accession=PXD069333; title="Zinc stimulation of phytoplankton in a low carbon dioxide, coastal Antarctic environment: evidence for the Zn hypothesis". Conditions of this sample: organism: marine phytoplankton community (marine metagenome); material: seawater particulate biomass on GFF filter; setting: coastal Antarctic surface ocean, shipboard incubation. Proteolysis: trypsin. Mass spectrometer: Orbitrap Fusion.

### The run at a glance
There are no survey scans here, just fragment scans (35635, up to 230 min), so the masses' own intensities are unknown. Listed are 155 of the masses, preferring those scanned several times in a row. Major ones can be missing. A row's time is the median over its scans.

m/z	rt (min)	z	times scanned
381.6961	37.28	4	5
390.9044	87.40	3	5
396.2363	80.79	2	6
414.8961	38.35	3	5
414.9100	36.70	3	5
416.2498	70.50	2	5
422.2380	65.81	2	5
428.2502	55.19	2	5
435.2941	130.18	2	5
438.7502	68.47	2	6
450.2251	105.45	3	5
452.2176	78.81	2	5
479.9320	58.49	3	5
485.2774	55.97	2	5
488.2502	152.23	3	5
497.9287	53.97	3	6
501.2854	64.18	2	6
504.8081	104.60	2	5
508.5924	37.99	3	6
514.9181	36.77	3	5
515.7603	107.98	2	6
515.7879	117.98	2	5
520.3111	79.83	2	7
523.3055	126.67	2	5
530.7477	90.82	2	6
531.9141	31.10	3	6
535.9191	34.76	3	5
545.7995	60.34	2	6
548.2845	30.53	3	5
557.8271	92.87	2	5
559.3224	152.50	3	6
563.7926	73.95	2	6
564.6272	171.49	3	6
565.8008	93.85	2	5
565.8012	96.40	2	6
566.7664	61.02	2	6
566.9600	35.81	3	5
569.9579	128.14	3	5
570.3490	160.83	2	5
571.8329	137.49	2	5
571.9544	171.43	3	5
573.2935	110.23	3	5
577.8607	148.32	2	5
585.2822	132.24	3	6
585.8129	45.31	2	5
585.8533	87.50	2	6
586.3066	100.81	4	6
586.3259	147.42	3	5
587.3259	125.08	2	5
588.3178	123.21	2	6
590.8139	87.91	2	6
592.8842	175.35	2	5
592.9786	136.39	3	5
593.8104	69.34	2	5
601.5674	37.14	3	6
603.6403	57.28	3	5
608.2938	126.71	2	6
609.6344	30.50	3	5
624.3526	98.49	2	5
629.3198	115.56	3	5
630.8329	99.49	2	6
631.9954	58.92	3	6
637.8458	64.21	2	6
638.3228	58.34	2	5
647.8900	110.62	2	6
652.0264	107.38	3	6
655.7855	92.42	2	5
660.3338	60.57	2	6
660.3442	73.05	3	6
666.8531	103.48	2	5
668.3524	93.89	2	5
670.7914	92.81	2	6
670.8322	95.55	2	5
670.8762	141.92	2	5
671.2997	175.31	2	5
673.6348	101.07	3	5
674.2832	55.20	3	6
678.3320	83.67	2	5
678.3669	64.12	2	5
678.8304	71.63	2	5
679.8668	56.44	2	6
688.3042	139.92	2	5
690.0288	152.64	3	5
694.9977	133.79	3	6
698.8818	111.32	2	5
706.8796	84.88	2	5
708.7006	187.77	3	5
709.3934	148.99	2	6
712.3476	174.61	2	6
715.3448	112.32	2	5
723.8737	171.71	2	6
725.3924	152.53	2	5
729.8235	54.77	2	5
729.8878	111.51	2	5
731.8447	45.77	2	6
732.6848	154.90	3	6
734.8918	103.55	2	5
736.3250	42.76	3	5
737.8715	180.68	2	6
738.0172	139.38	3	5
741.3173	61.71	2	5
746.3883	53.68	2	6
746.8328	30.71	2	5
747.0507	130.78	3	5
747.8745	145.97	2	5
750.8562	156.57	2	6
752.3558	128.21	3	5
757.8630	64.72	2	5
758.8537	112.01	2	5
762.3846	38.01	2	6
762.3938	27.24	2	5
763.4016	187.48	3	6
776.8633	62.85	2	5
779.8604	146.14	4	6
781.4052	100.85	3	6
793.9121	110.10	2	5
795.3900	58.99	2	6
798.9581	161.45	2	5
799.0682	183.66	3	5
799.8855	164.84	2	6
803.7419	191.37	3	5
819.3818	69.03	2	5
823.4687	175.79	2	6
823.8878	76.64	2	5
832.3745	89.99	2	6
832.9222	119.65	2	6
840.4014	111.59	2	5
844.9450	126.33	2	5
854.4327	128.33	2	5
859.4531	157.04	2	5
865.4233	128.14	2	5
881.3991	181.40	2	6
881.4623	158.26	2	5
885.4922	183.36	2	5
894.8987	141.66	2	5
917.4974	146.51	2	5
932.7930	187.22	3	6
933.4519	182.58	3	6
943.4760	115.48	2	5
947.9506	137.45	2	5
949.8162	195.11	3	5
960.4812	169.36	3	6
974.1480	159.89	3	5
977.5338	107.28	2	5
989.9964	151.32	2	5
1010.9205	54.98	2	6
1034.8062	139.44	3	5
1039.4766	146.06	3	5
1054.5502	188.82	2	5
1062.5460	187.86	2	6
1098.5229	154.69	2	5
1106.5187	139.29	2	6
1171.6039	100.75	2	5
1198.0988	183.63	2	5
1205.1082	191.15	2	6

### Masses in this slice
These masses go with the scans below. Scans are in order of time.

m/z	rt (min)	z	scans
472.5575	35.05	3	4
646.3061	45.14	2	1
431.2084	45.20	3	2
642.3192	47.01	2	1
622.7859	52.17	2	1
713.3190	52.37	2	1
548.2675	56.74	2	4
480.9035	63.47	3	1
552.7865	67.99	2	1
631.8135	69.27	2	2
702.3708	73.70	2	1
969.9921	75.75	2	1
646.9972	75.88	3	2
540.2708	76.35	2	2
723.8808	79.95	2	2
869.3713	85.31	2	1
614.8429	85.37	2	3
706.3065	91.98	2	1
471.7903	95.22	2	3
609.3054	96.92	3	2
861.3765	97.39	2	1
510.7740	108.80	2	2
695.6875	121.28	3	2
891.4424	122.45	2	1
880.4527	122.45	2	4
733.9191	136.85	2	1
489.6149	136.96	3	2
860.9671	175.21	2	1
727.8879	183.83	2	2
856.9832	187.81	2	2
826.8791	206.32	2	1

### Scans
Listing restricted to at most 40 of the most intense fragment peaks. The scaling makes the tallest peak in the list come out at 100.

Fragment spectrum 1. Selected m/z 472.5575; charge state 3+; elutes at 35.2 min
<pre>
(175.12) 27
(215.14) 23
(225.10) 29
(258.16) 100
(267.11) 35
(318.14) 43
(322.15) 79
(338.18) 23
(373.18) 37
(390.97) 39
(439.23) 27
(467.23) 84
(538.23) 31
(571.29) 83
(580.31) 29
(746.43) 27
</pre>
First choice: ISHELSNPTDM(ox)R - 99%
Peak annotations:
175.12: y1
322.15: y2
538.23: y4
318.14: y5^2+
338.18: b3
467.23: b4
580.31: b5
258.16: y2-CH4SO
373.18: y3-CH4SO
571.29: y5-CH4SO
439.23: a4
225.10: int. SH
267.11: int. HE

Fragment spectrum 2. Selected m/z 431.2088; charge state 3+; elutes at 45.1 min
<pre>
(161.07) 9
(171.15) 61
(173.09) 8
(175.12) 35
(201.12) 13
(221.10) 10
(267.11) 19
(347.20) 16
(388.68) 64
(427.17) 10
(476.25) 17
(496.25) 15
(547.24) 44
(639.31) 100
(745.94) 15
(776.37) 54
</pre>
First choice: VVGMEHYETAR - 99%
Peak annotations:
175.12: y1
347.20: y3
476.25: y4
639.31: y5
776.37: y6
388.68: y6^2+
547.24: y9^2+
171.15: a2
173.09: int. TA
267.11: int. EH

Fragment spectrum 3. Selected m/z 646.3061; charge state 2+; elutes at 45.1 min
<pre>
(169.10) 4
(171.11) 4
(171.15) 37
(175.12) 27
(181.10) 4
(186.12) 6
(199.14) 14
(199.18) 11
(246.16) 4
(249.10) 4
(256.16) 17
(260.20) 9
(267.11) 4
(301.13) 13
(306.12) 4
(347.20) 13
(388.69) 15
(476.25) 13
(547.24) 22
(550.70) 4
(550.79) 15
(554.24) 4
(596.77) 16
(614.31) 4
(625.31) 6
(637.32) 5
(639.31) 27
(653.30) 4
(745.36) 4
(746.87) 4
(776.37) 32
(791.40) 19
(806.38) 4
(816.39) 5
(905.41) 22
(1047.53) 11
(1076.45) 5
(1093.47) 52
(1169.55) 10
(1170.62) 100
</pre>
The same neutral mass as scan 2, in a different charge state and at about the same time. The peaks in common include that scan's y1, y3, y4, y5, y6, y6^2+ and y9^2+.
First choice: VVGMEHYETAR - 99%
Peak annotations:
175.12: y1
246.16: y2
347.20: y3
476.25: y4
639.31: y5
776.37: y6
388.69: y6^2+
905.41: y7
1093.47: y9
547.24: y9^2+
596.77: y10^2+
199.14: b2
256.16: b3
653.30: b6
1076.45: y9-NH3
171.15: a2
625.31: a6
249.10: int. EH-H2O
267.11: int. EH
301.13: int. HY

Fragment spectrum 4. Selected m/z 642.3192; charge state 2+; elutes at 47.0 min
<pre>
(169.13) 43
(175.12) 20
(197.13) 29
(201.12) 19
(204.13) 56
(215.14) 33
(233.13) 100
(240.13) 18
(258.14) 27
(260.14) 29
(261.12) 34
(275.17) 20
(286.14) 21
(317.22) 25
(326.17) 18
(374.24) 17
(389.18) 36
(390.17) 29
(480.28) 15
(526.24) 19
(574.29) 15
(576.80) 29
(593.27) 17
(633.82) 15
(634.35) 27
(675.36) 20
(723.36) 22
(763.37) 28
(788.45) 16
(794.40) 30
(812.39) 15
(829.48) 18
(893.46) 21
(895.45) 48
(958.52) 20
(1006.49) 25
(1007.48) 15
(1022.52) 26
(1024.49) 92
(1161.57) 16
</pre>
First choice: MKETAENYLGK - 99%
Peak annotations:
204.13: y2
317.22: y3
480.28: y4
723.36: y6
794.40: y7
895.45: y8
1024.49: y9
576.80: y10^2+
260.14: b2
389.18: b3
1006.49: y9-H2O
1007.48: y9-NH3

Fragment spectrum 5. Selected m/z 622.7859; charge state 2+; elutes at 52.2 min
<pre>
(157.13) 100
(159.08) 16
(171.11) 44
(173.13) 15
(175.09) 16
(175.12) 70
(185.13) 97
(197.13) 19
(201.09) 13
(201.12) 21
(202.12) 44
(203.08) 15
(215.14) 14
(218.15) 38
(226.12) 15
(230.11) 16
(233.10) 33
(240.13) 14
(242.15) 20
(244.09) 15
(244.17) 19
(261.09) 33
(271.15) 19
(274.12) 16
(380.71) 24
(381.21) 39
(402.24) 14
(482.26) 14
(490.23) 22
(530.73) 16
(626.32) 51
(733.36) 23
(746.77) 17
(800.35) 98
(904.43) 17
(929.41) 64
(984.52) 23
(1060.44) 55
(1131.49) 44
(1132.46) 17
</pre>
First choice: LAMEC(pam)GSTYAK - 90%
Peak annotations:
218.15: y2
381.21: y3
482.26: y4
626.32: y6
800.35: y7
929.41: y8
1060.44: y9
530.73: y9^2+
1131.49: y10
185.13: b2
201.12: y2-NH3
157.13: a2
175.09: int. AM-CO
203.08: int. AM
233.10: int. ME-CO
261.09: int. ME

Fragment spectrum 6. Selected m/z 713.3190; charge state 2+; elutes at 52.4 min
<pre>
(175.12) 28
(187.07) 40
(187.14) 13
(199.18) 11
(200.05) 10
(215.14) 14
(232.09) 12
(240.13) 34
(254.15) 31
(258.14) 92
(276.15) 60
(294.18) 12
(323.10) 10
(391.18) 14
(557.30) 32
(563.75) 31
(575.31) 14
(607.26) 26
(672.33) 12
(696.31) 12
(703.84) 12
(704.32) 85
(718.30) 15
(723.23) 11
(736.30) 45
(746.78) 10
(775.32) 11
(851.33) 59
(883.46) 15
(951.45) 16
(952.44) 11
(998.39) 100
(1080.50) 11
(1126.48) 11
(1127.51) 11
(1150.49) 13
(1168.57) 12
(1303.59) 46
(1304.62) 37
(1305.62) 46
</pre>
First choice: EGLKFDESEDEK - 99%
Peak annotations:
276.15: y2
391.18: y3
607.26: y5
736.30: y6
851.33: y7
998.39: y8
1126.48: y9
563.75: y9^2+
187.07: b2
575.31: b5
1150.49: b10
258.14: y2-H2O
557.30: b5-H2O
672.33: b6-H2O
704.32: precursor-H2O^2+

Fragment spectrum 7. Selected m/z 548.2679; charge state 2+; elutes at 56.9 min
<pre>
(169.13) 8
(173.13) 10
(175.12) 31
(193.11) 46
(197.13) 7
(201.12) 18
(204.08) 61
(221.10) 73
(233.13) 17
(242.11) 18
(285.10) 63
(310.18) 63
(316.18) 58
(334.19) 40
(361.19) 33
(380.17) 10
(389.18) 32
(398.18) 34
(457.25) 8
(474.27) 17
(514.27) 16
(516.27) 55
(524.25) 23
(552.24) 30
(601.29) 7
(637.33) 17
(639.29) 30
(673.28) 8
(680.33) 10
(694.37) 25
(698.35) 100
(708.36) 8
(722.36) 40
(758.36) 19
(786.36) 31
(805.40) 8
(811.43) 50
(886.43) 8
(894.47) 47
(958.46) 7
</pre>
First choice: HM(ox)LPSGFYK - 99%
Peak annotations:
310.18: y2
457.25: y3
514.27: y4
601.29: y5
698.35: y6
811.43: y7
958.46: y8
285.10: b2
398.18: b3
639.29: b6
786.36: b7
680.33: y6-H2O
894.47: y8-CH4SO
221.10: b2-CH4SO
334.19: b3-CH4SO
380.17: b3-H2O
722.36: b7-CH4SO
758.36: a7
516.27: precursor-CH4SO^2+
242.11: int. PSG
389.18: int. PSGF
552.24: int. PSGFY

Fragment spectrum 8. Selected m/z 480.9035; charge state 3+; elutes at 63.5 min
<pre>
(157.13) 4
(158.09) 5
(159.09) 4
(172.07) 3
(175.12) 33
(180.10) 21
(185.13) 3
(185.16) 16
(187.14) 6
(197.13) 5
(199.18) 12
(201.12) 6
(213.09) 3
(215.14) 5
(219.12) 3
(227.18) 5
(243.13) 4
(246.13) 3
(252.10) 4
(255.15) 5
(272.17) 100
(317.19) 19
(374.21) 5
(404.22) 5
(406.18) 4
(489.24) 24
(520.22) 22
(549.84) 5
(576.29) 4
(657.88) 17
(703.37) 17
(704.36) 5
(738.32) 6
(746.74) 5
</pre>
First choice: HGPNNFATLGDAAR - 90%
Peak annotations:
175.12: y1
317.19: y3
489.24: y5
703.37: y7
406.18: b4
520.22: b5
738.32: b7
158.09: y1-NH3
252.10: b5-NH3^2+

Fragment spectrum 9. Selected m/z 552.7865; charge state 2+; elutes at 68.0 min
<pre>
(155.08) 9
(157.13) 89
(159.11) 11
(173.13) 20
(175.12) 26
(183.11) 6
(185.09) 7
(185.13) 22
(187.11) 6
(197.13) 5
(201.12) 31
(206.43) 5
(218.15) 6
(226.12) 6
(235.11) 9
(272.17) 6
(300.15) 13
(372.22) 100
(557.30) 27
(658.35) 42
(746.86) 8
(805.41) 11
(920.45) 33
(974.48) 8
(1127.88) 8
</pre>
First choice: AIDFTGGAPGAK - 99%
Peak annotations:
218.15: y2
372.22: y4
557.30: y7
658.35: y8
805.41: y9
920.45: y10
185.13: b2
300.15: b3
201.12: y2-NH3
157.13: a2
155.08: int. PG
226.12: int. GAP

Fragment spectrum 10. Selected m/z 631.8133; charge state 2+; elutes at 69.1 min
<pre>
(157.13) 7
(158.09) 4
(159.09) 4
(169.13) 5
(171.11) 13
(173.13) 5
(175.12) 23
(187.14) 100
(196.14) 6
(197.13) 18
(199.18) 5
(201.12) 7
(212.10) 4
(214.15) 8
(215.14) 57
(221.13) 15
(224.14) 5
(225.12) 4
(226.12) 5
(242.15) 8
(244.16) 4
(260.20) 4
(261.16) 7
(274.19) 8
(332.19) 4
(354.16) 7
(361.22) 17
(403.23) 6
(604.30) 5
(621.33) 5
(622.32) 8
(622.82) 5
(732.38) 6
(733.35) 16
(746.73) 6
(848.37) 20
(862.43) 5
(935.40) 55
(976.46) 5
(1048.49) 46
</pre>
First choice: TLLSDEQDSVR - 99%
Peak annotations:
175.12: y1
274.19: y2
361.22: y3
604.30: y5
733.35: y6
848.37: y7
935.40: y8
1048.49: y9
215.14: b2
158.09: y1-NH3
197.13: b2-H2O
187.14: a2
173.13: int. LS-CO
201.12: int. LS

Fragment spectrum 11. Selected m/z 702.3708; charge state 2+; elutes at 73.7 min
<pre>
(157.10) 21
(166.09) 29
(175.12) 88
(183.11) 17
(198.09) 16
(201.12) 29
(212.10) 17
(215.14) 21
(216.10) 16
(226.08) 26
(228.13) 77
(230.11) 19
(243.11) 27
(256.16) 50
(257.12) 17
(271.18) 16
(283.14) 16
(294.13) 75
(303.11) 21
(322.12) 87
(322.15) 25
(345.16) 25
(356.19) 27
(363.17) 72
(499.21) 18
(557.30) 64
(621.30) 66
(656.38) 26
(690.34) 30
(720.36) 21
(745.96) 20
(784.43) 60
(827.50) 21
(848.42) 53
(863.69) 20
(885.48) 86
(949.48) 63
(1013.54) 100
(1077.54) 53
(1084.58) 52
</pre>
First choice: VGVAGATGAVGIEM(ox)R - 95%
Peak annotations:
175.12: y1
322.15: y2
621.30: y5
720.36: y6
848.42: y8
949.48: y9
1077.54: y11
157.10: b2
256.16: b3
557.30: y5-CH4SO
656.38: y6-CH4SO
784.43: y8-CH4SO
885.48: y9-CH4SO
1013.54: y11-CH4SO
212.10: int. GAT-H2O
228.13: int. GVA
230.11: int. GAT

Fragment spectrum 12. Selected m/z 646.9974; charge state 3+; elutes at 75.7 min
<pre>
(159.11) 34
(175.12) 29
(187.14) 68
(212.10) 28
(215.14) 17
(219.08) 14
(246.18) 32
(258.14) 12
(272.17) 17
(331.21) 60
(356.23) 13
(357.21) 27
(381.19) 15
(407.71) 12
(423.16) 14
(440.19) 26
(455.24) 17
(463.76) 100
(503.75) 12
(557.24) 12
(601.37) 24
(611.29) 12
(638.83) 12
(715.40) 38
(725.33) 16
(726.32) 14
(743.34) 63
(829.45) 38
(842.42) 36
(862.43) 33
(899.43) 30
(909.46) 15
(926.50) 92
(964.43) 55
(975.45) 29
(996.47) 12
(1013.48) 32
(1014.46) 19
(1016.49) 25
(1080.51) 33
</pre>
First choice: SVGHTFNVGNPNNNIQVK - 99%
Peak annotations:
246.18: y2
601.37: y5
715.40: y6
829.45: y7
926.50: y8
463.76: y8^2+
381.19: b4
743.34: b7
842.42: b8
899.43: b9
1013.48: b10
356.23: y3-H2O
357.21: y3-NH3
909.46: y8-NH3
455.24: y8-NH3^2+
611.29: b6-H2O
725.33: b7-H2O
726.32: b7-NH3
996.47: b10-NH3
159.11: a2
212.10: int. NP
440.19: int. NPNN

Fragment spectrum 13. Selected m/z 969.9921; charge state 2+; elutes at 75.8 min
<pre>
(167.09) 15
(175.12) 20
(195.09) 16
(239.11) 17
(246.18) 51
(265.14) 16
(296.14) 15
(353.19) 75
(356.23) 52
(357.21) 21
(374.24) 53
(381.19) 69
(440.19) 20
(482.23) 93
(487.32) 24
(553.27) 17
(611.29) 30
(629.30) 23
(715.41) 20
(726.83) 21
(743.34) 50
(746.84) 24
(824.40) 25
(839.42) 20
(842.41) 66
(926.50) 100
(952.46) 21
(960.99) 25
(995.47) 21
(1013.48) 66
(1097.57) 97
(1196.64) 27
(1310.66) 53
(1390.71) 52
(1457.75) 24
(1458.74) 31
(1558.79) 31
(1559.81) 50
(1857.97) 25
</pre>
The same neutral mass as scan 12, in a different charge state and at about the same time. The peaks in common include that scan's b4, b7, b8, b10, y2, y6 and y8.
First choice: SVGHTFNVGNPNNNIQVK - 99%
Peak annotations:
246.18: y2
374.24: y3
487.32: y4
715.41: y6
926.50: y8
1097.57: y10
1196.64: y11
1310.66: y12
1457.75: y13
1558.79: y14
381.19: b4
482.23: b5
629.30: b6
743.34: b7
842.41: b8
1013.48: b10
726.83: b14^2+
356.23: y3-H2O
357.21: y3-NH3
839.42: y15-H2O^2+
611.29: b6-H2O
824.40: b8-H2O
995.47: b10-H2O
353.19: a4
960.99: precursor-H2O^2+
167.09: int. GH-CO
195.09: int. GH
239.11: int. HT
296.14: int. GHT
440.19: int. NPNN
553.27: int. PNNNI
1458.74: y13 13C

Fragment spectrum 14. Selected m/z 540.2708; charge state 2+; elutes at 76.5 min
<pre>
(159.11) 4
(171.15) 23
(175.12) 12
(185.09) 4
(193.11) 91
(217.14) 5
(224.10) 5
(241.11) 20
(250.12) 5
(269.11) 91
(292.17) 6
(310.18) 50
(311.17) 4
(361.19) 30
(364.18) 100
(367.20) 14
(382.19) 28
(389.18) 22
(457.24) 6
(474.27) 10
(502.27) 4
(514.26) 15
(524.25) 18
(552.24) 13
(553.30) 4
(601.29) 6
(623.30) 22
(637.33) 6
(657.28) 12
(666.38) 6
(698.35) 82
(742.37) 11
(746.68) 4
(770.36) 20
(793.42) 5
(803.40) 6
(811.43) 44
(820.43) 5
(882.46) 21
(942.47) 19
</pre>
Against scan 7, the neutral mass is about 15.99 Da lighter. The peaks in common include scan 7's y2, y3, y4, y5, y6 and y7. Shifted by that mass: that scan's b2 to 269.11, b3 to 382.19, b6 to 623.30, b7 to 770.36, y8 to 942.47.
First choice: HMLPSGFYK - 99%
Peak annotations:
310.18: y2
457.24: y3
514.26: y4
601.29: y5
698.35: y6
811.43: y7
942.47: y8
269.11: b2
382.19: b3
623.30: b6
770.36: b7
292.17: y2-H2O
793.42: y7-H2O
364.18: b3-H2O
241.11: a2
742.37: a7
185.09: int. PS
389.18: int. PSGF
552.24: int. PSGFY

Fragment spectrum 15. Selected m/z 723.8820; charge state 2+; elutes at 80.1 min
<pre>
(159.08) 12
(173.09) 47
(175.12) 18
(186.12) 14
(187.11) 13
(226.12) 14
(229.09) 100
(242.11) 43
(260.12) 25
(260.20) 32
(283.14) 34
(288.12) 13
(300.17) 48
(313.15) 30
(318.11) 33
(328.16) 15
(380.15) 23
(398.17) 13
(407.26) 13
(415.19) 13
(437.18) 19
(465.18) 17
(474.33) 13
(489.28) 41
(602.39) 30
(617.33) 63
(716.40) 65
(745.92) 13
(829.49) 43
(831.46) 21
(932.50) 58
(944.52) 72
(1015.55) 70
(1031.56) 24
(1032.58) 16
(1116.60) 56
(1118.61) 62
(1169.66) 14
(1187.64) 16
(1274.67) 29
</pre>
First choice: GGNVSVTNDGATILK isolated at M+1 - 99%
Peak annotations:
260.20: y2
474.33: y4
602.39: y6
831.46: y8
932.50: y9
1031.56: y10
1118.61: y11
229.09: b3
328.16: b4
415.19: b5
398.17: b5-NH3
300.17: a4

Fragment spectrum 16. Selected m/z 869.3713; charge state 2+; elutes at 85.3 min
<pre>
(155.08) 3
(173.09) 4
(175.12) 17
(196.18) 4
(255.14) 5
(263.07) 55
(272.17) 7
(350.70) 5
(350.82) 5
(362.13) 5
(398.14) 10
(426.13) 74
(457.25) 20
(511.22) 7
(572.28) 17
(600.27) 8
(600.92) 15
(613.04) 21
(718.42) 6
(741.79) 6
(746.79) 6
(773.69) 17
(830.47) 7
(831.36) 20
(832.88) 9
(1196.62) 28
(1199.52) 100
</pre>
First choice: M(ox)DYIPGVDGSDDGQPR - 99%
Peak annotations:
175.12: y1
272.17: y2
457.25: y4
572.28: y5
831.36: y8
1199.52: y12
600.27: y12^2+
263.07: b2
426.13: b3
255.14: y2-NH3
362.13: b3-CH4SO
398.14: a3
155.08: int. PG

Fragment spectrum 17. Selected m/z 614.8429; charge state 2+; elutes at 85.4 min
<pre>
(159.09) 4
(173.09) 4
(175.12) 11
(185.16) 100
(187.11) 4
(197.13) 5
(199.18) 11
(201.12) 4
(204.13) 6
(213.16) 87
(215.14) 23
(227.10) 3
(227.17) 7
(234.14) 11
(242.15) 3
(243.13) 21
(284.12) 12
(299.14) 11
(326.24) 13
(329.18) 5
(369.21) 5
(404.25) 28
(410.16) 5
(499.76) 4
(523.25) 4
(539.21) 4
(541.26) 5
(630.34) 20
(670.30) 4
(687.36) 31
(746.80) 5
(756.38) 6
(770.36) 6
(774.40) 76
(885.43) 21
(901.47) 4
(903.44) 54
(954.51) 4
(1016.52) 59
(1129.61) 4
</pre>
First choice: VLLESGPEGLSK - 99%
Peak annotations:
234.14: y2
404.25: y4
630.34: y6
687.36: y7
774.40: y8
903.44: y9
1016.52: y10
1129.61: y11
213.16: b2
326.24: b3
756.38: y8-H2O
885.43: y9-H2O
499.76: y10-H2O^2+
185.16: a2
199.18: int. LL-CO
201.12: int. LS
215.14: int. LE-CO
227.10: int. PE
227.17: int. LL
243.13: int. LE
284.12: int. GPE

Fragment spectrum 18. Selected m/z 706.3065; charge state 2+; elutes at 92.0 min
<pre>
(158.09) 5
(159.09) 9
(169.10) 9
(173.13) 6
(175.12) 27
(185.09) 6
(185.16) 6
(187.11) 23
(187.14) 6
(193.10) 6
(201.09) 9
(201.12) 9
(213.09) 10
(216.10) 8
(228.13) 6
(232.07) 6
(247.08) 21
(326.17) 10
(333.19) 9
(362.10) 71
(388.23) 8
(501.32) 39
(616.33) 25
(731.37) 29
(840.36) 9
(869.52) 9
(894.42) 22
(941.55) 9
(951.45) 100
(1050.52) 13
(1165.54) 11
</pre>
First choice: MDDVGYDDIGGVR - 90%
Peak annotations:
175.12: y1
388.23: y4
501.32: y5
616.33: y6
731.37: y7
894.42: y8
951.45: y9
1050.52: y10
1165.54: y11
247.08: b2
362.10: b3
158.09: y1-NH3
228.13: int. IGG

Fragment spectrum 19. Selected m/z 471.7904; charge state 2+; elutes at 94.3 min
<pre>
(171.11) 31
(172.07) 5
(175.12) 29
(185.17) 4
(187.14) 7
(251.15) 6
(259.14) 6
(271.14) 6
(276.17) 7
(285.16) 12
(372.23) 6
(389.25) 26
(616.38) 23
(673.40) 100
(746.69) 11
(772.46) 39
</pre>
First choice: GLVGNIITR - 99%
Peak annotations:
175.12: y1
276.17: y2
389.25: y3
616.38: y5
673.40: y6
772.46: y7
171.11: b2
259.14: y2-NH3
372.23: y3-NH3
172.07: int. GN
271.14: int. VGN
285.16: int. GNI

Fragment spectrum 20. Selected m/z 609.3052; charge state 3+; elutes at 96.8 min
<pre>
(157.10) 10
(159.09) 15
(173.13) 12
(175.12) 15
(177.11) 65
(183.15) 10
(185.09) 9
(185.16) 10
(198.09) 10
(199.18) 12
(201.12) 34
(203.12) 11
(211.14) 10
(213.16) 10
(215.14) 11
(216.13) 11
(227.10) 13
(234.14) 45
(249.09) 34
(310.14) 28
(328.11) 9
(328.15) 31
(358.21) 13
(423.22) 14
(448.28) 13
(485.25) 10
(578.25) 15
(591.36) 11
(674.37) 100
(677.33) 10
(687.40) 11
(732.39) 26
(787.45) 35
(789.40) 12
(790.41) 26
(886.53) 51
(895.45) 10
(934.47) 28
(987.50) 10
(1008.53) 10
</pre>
First choice: unidentified

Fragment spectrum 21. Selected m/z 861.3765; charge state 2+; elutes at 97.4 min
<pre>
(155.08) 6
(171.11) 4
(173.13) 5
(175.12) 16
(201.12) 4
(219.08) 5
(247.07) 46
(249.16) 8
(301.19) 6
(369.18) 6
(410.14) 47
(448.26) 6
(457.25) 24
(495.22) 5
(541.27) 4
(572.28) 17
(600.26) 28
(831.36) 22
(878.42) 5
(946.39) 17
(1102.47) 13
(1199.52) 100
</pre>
Compared with scan 16, this peptide measures about 15.99 Da lighter. Recurring here: scan 16's y1, y4, y5, y8, y12 and y12^2+. Moved by the same mass: scan 16's b2 to 247.07, b3 to 410.14.
First choice: MDYIPGVDGSDDGQPR - 99%
Peak annotations:
175.12: y1
457.25: y4
572.28: y5
831.36: y8
946.39: y9
1102.47: y11
1199.52: y12
600.26: y12^2+
247.07: b2
410.14: b3
219.08: a2
155.08: int. PG
369.18: int. PGVD

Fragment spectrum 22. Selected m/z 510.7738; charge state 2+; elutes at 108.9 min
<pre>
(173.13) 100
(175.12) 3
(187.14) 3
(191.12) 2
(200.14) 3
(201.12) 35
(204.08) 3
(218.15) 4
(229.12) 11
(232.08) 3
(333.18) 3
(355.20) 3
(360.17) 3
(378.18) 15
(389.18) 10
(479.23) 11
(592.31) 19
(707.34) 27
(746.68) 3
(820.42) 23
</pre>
First choice: SLLDLTC(cam)AK - 99%
Peak annotations:
218.15: y2
378.18: y3
479.23: y4
592.31: y5
707.34: y6
820.42: y7
201.12: b2
200.14: y2-H2O
360.17: y3-H2O
173.13: a2
204.08: int. C(cam)A-CO
229.12: int. LD
232.08: int. C(cam)A

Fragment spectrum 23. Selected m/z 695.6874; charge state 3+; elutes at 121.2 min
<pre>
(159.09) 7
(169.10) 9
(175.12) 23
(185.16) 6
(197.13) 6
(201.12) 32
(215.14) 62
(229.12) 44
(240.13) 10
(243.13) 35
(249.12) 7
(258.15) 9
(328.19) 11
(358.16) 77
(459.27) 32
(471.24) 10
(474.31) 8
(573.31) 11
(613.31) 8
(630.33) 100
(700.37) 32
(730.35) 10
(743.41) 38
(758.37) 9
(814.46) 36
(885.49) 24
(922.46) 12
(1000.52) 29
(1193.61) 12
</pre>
First choice: LEDLVEQ(deam)EKDAALGNGGLGR - 85%; else LEDLVEQEKDAALGNGGLGR isolated at M+1 - 5%
The extra dalton could be deamidation or an isotope peak.
Peak annotations for the leading candidate:
175.12: y1
459.27: y5
573.31: y6
630.33: y7
743.41: y8
814.46: y9
885.49: y10
1000.52: y11
758.37: y15^2+
243.13: b2
358.16: b3
471.24: b4
613.31: y7-NH3
215.14: a2
201.12: int. DL-CO
229.12: int. DL
240.13: int. EK-H2O
258.15: int. EK
328.19: int. DLV

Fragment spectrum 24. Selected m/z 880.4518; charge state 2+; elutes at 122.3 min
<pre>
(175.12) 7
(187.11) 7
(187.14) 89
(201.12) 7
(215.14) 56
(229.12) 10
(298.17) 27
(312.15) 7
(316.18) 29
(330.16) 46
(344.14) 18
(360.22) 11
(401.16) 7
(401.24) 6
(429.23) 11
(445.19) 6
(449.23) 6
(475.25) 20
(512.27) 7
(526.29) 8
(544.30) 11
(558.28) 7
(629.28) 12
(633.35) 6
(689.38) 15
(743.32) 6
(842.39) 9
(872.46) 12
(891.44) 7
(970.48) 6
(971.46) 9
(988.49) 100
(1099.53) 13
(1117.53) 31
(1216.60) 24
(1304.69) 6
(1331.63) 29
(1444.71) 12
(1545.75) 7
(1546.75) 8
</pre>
First choice: TITLDVEPSDTIDNVK - 99%
Peak annotations:
360.22: y3
475.25: y4
689.38: y6
891.44: y8
988.49: y9
1117.53: y10
1216.60: y11
1331.63: y12
1444.71: y13
1545.75: y14
215.14: b2
316.18: b3
544.30: b5
970.48: y9-H2O
971.46: y9-NH3
1099.53: y10-H2O
298.17: b3-H2O
526.29: b5-H2O
187.14: a2
201.12: int. LD-CO
229.12: int. LD
312.15: int. TLD-H2O
330.16: int. TLD
344.14: int. DVE
401.16: int. PSDT
429.23: int. TLDV
445.19: int. DTID
629.28: int. PSDTID
1546.75: y14 13C

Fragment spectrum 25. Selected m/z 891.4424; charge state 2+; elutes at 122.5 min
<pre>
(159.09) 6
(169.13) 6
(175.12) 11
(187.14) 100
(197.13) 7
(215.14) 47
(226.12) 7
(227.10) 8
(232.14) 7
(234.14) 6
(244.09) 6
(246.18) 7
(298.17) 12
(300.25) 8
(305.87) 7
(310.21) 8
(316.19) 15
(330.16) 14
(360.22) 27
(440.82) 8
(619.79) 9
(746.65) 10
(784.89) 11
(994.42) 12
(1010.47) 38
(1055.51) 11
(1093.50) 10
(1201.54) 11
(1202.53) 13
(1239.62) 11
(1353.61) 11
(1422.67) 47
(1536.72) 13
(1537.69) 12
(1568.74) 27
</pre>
Against scan 24, this peptide measures about 21.98 Da heavier. Recurring here: that scan's b2, b3 and y3. Shifted by that mass: that scan's y9 to 1010.47, y12 to 1353.61.
First choice: TITLDVEPSDTIDNVK with a sodium ion in place of a proton (+21.982 Da) (unlocalised) - 90%
Peak annotations:
246.18: y2
360.22: y3
1010.47: y9
1353.61: y12
215.14: b2
316.19: b3
1093.50: b10
1422.67: b13
197.13: b2-H2O
298.17: b3-H2O
187.14: a2
227.10: int. EP
330.16: int. TLD

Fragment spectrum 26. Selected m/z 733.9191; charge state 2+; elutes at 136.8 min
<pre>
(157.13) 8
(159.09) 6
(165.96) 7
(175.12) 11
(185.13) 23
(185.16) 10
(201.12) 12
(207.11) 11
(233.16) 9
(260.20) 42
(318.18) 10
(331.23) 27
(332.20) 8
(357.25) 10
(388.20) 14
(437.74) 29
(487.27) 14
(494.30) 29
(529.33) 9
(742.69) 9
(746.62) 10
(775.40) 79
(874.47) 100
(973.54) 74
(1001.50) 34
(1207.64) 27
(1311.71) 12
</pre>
First choice: KTVTVMDVVYALK - 99%
Peak annotations:
260.20: y2
331.23: y3
494.30: y4
529.33: b5
775.40: b7
388.20: b7^2+
874.47: b8
437.74: b8^2+
973.54: b9
487.27: b9^2+
1207.64: b11
157.13: int. AL-CO
185.13: int. AL
201.12: int. TV

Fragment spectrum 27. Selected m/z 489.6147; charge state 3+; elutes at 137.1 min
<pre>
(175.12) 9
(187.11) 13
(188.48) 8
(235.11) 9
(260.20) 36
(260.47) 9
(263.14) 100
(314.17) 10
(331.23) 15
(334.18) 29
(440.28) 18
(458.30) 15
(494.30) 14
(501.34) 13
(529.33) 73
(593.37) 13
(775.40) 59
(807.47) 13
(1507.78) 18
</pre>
Same neutral mass as scan 26, at another charge and at about the same time. The peaks in common include that scan's b5, b7, y2, y3 and y4.
First choice: KTVTVMDVVYALK - 99%
Peak annotations:
260.20: y2
331.23: y3
494.30: y4
593.37: y5
807.47: y7
529.33: b5
775.40: b7
501.34: a5
235.11: int. YA
263.14: int. VY
314.17: int. DVV
334.18: int. VYA

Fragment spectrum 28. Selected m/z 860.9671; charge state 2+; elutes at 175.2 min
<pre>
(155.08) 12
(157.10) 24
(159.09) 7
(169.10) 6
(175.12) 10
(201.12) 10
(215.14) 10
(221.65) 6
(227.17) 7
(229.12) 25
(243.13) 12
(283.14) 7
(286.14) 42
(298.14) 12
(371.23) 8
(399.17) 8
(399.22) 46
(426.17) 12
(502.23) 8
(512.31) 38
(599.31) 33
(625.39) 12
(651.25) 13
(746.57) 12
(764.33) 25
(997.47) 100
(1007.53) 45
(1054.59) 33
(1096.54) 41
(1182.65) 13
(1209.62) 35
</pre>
First choice: GVELLLVPWDHDISK - 99%
Peak annotations:
599.31: y5
997.47: y8
1096.54: y9
1209.62: y10
157.10: b2
286.14: b3
399.22: b4
512.31: b5
625.39: b6
371.23: a4
201.12: int. IS
215.14: int. EL-CO
227.17: int. LL
229.12: int. VE
243.13: int. EL
651.25: int. PWDHD
764.33: int. PWDHDI
159.09: immonium W

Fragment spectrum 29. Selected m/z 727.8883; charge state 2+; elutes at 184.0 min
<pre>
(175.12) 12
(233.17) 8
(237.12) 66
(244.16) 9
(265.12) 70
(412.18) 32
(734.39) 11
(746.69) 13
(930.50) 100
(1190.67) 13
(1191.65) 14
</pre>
First choice: TYFLPVTLDMVR - 90%
Peak annotations:
175.12: y1
734.39: y6
930.50: y8
1190.67: y10
265.12: b2
412.18: b3
237.12: a2

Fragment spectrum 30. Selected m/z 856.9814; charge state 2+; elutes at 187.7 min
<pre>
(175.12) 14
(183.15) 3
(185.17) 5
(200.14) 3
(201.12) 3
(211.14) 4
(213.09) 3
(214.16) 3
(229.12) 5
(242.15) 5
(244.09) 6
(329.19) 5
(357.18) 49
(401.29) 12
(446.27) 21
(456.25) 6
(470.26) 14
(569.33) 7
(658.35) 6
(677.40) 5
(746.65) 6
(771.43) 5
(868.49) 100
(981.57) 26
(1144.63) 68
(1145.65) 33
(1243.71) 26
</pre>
First choice: LDQLVYLPLPDLASR - 99%
Peak annotations:
175.12: y1
446.27: y4
658.35: y6
771.43: y7
868.49: y8
981.57: y9
1144.63: y10
1243.71: y11
229.12: b2
357.18: b3
470.26: b4
569.33: b5
201.12: a2
329.19: a3
183.15: int. LP-CO
211.14: int. LP
213.09: int. PD
214.16: int. QL-CO
242.15: int. QL
244.09: int. DQ
456.25: int. DQLV

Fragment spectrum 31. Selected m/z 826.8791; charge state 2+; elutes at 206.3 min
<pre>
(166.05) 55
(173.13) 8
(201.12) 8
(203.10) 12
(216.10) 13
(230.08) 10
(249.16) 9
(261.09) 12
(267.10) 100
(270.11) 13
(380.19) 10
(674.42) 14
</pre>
First choice: TNDGDIVNAIMELTM(ox) - 90%
Peak annotations:
166.05: y1
267.10: y2
380.19: y3
216.10: b2
203.10: y2-CH4SO
230.08: int. ND
261.09: int. ME

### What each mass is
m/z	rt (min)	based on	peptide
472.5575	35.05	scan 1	ISHELSNPTDM(ox)R
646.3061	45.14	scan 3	VVGMEHYETAR
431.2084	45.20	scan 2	VVGMEHYETAR
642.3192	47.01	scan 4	MKETAENYLGK
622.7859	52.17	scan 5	LAMEC(pam)GSTYAK
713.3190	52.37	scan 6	EGLKFDESEDEK
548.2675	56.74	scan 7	HM(ox)LPSGFYK
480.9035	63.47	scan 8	HGPNNFATLGDAAR
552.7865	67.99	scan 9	AIDFTGGAPGAK
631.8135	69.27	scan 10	TLLSDEQDSVR
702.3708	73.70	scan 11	VGVAGATGAVGIEM(ox)R
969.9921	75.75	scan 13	SVGHTFNVGNPNNNIQVK
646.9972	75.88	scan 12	SVGHTFNVGNPNNNIQVK
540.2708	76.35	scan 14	HMLPSGFYK
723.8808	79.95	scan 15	GGNVSVTNDGATILK isolated at M+1
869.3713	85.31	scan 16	M(ox)DYIPGVDGSDDGQPR
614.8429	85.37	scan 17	VLLESGPEGLSK
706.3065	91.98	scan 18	MDDVGYDDIGGVR
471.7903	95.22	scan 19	GLVGNIITR
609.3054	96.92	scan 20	no label
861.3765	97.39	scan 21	MDYIPGVDGSDDGQPR
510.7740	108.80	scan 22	SLLDLTC(cam)AK
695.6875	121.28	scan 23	LEDLVEQ(deam)EKDAALGNGGLGR
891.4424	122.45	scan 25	TITLDVEPSDTIDNVK + a sodium ion in place of a proton (+21.982 Da) (site open)
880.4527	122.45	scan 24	TITLDVEPSDTIDNVK
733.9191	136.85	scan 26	KTVTVMDVVYALK
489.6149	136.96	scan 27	KTVTVMDVVYALK
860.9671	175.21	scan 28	GVELLLVPWDHDISK
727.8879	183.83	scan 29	TYFLPVTLDMVR
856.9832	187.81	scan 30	LDQLVYLPLPDLASR
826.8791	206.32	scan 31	TNDGDIVNAIMELTM(ox)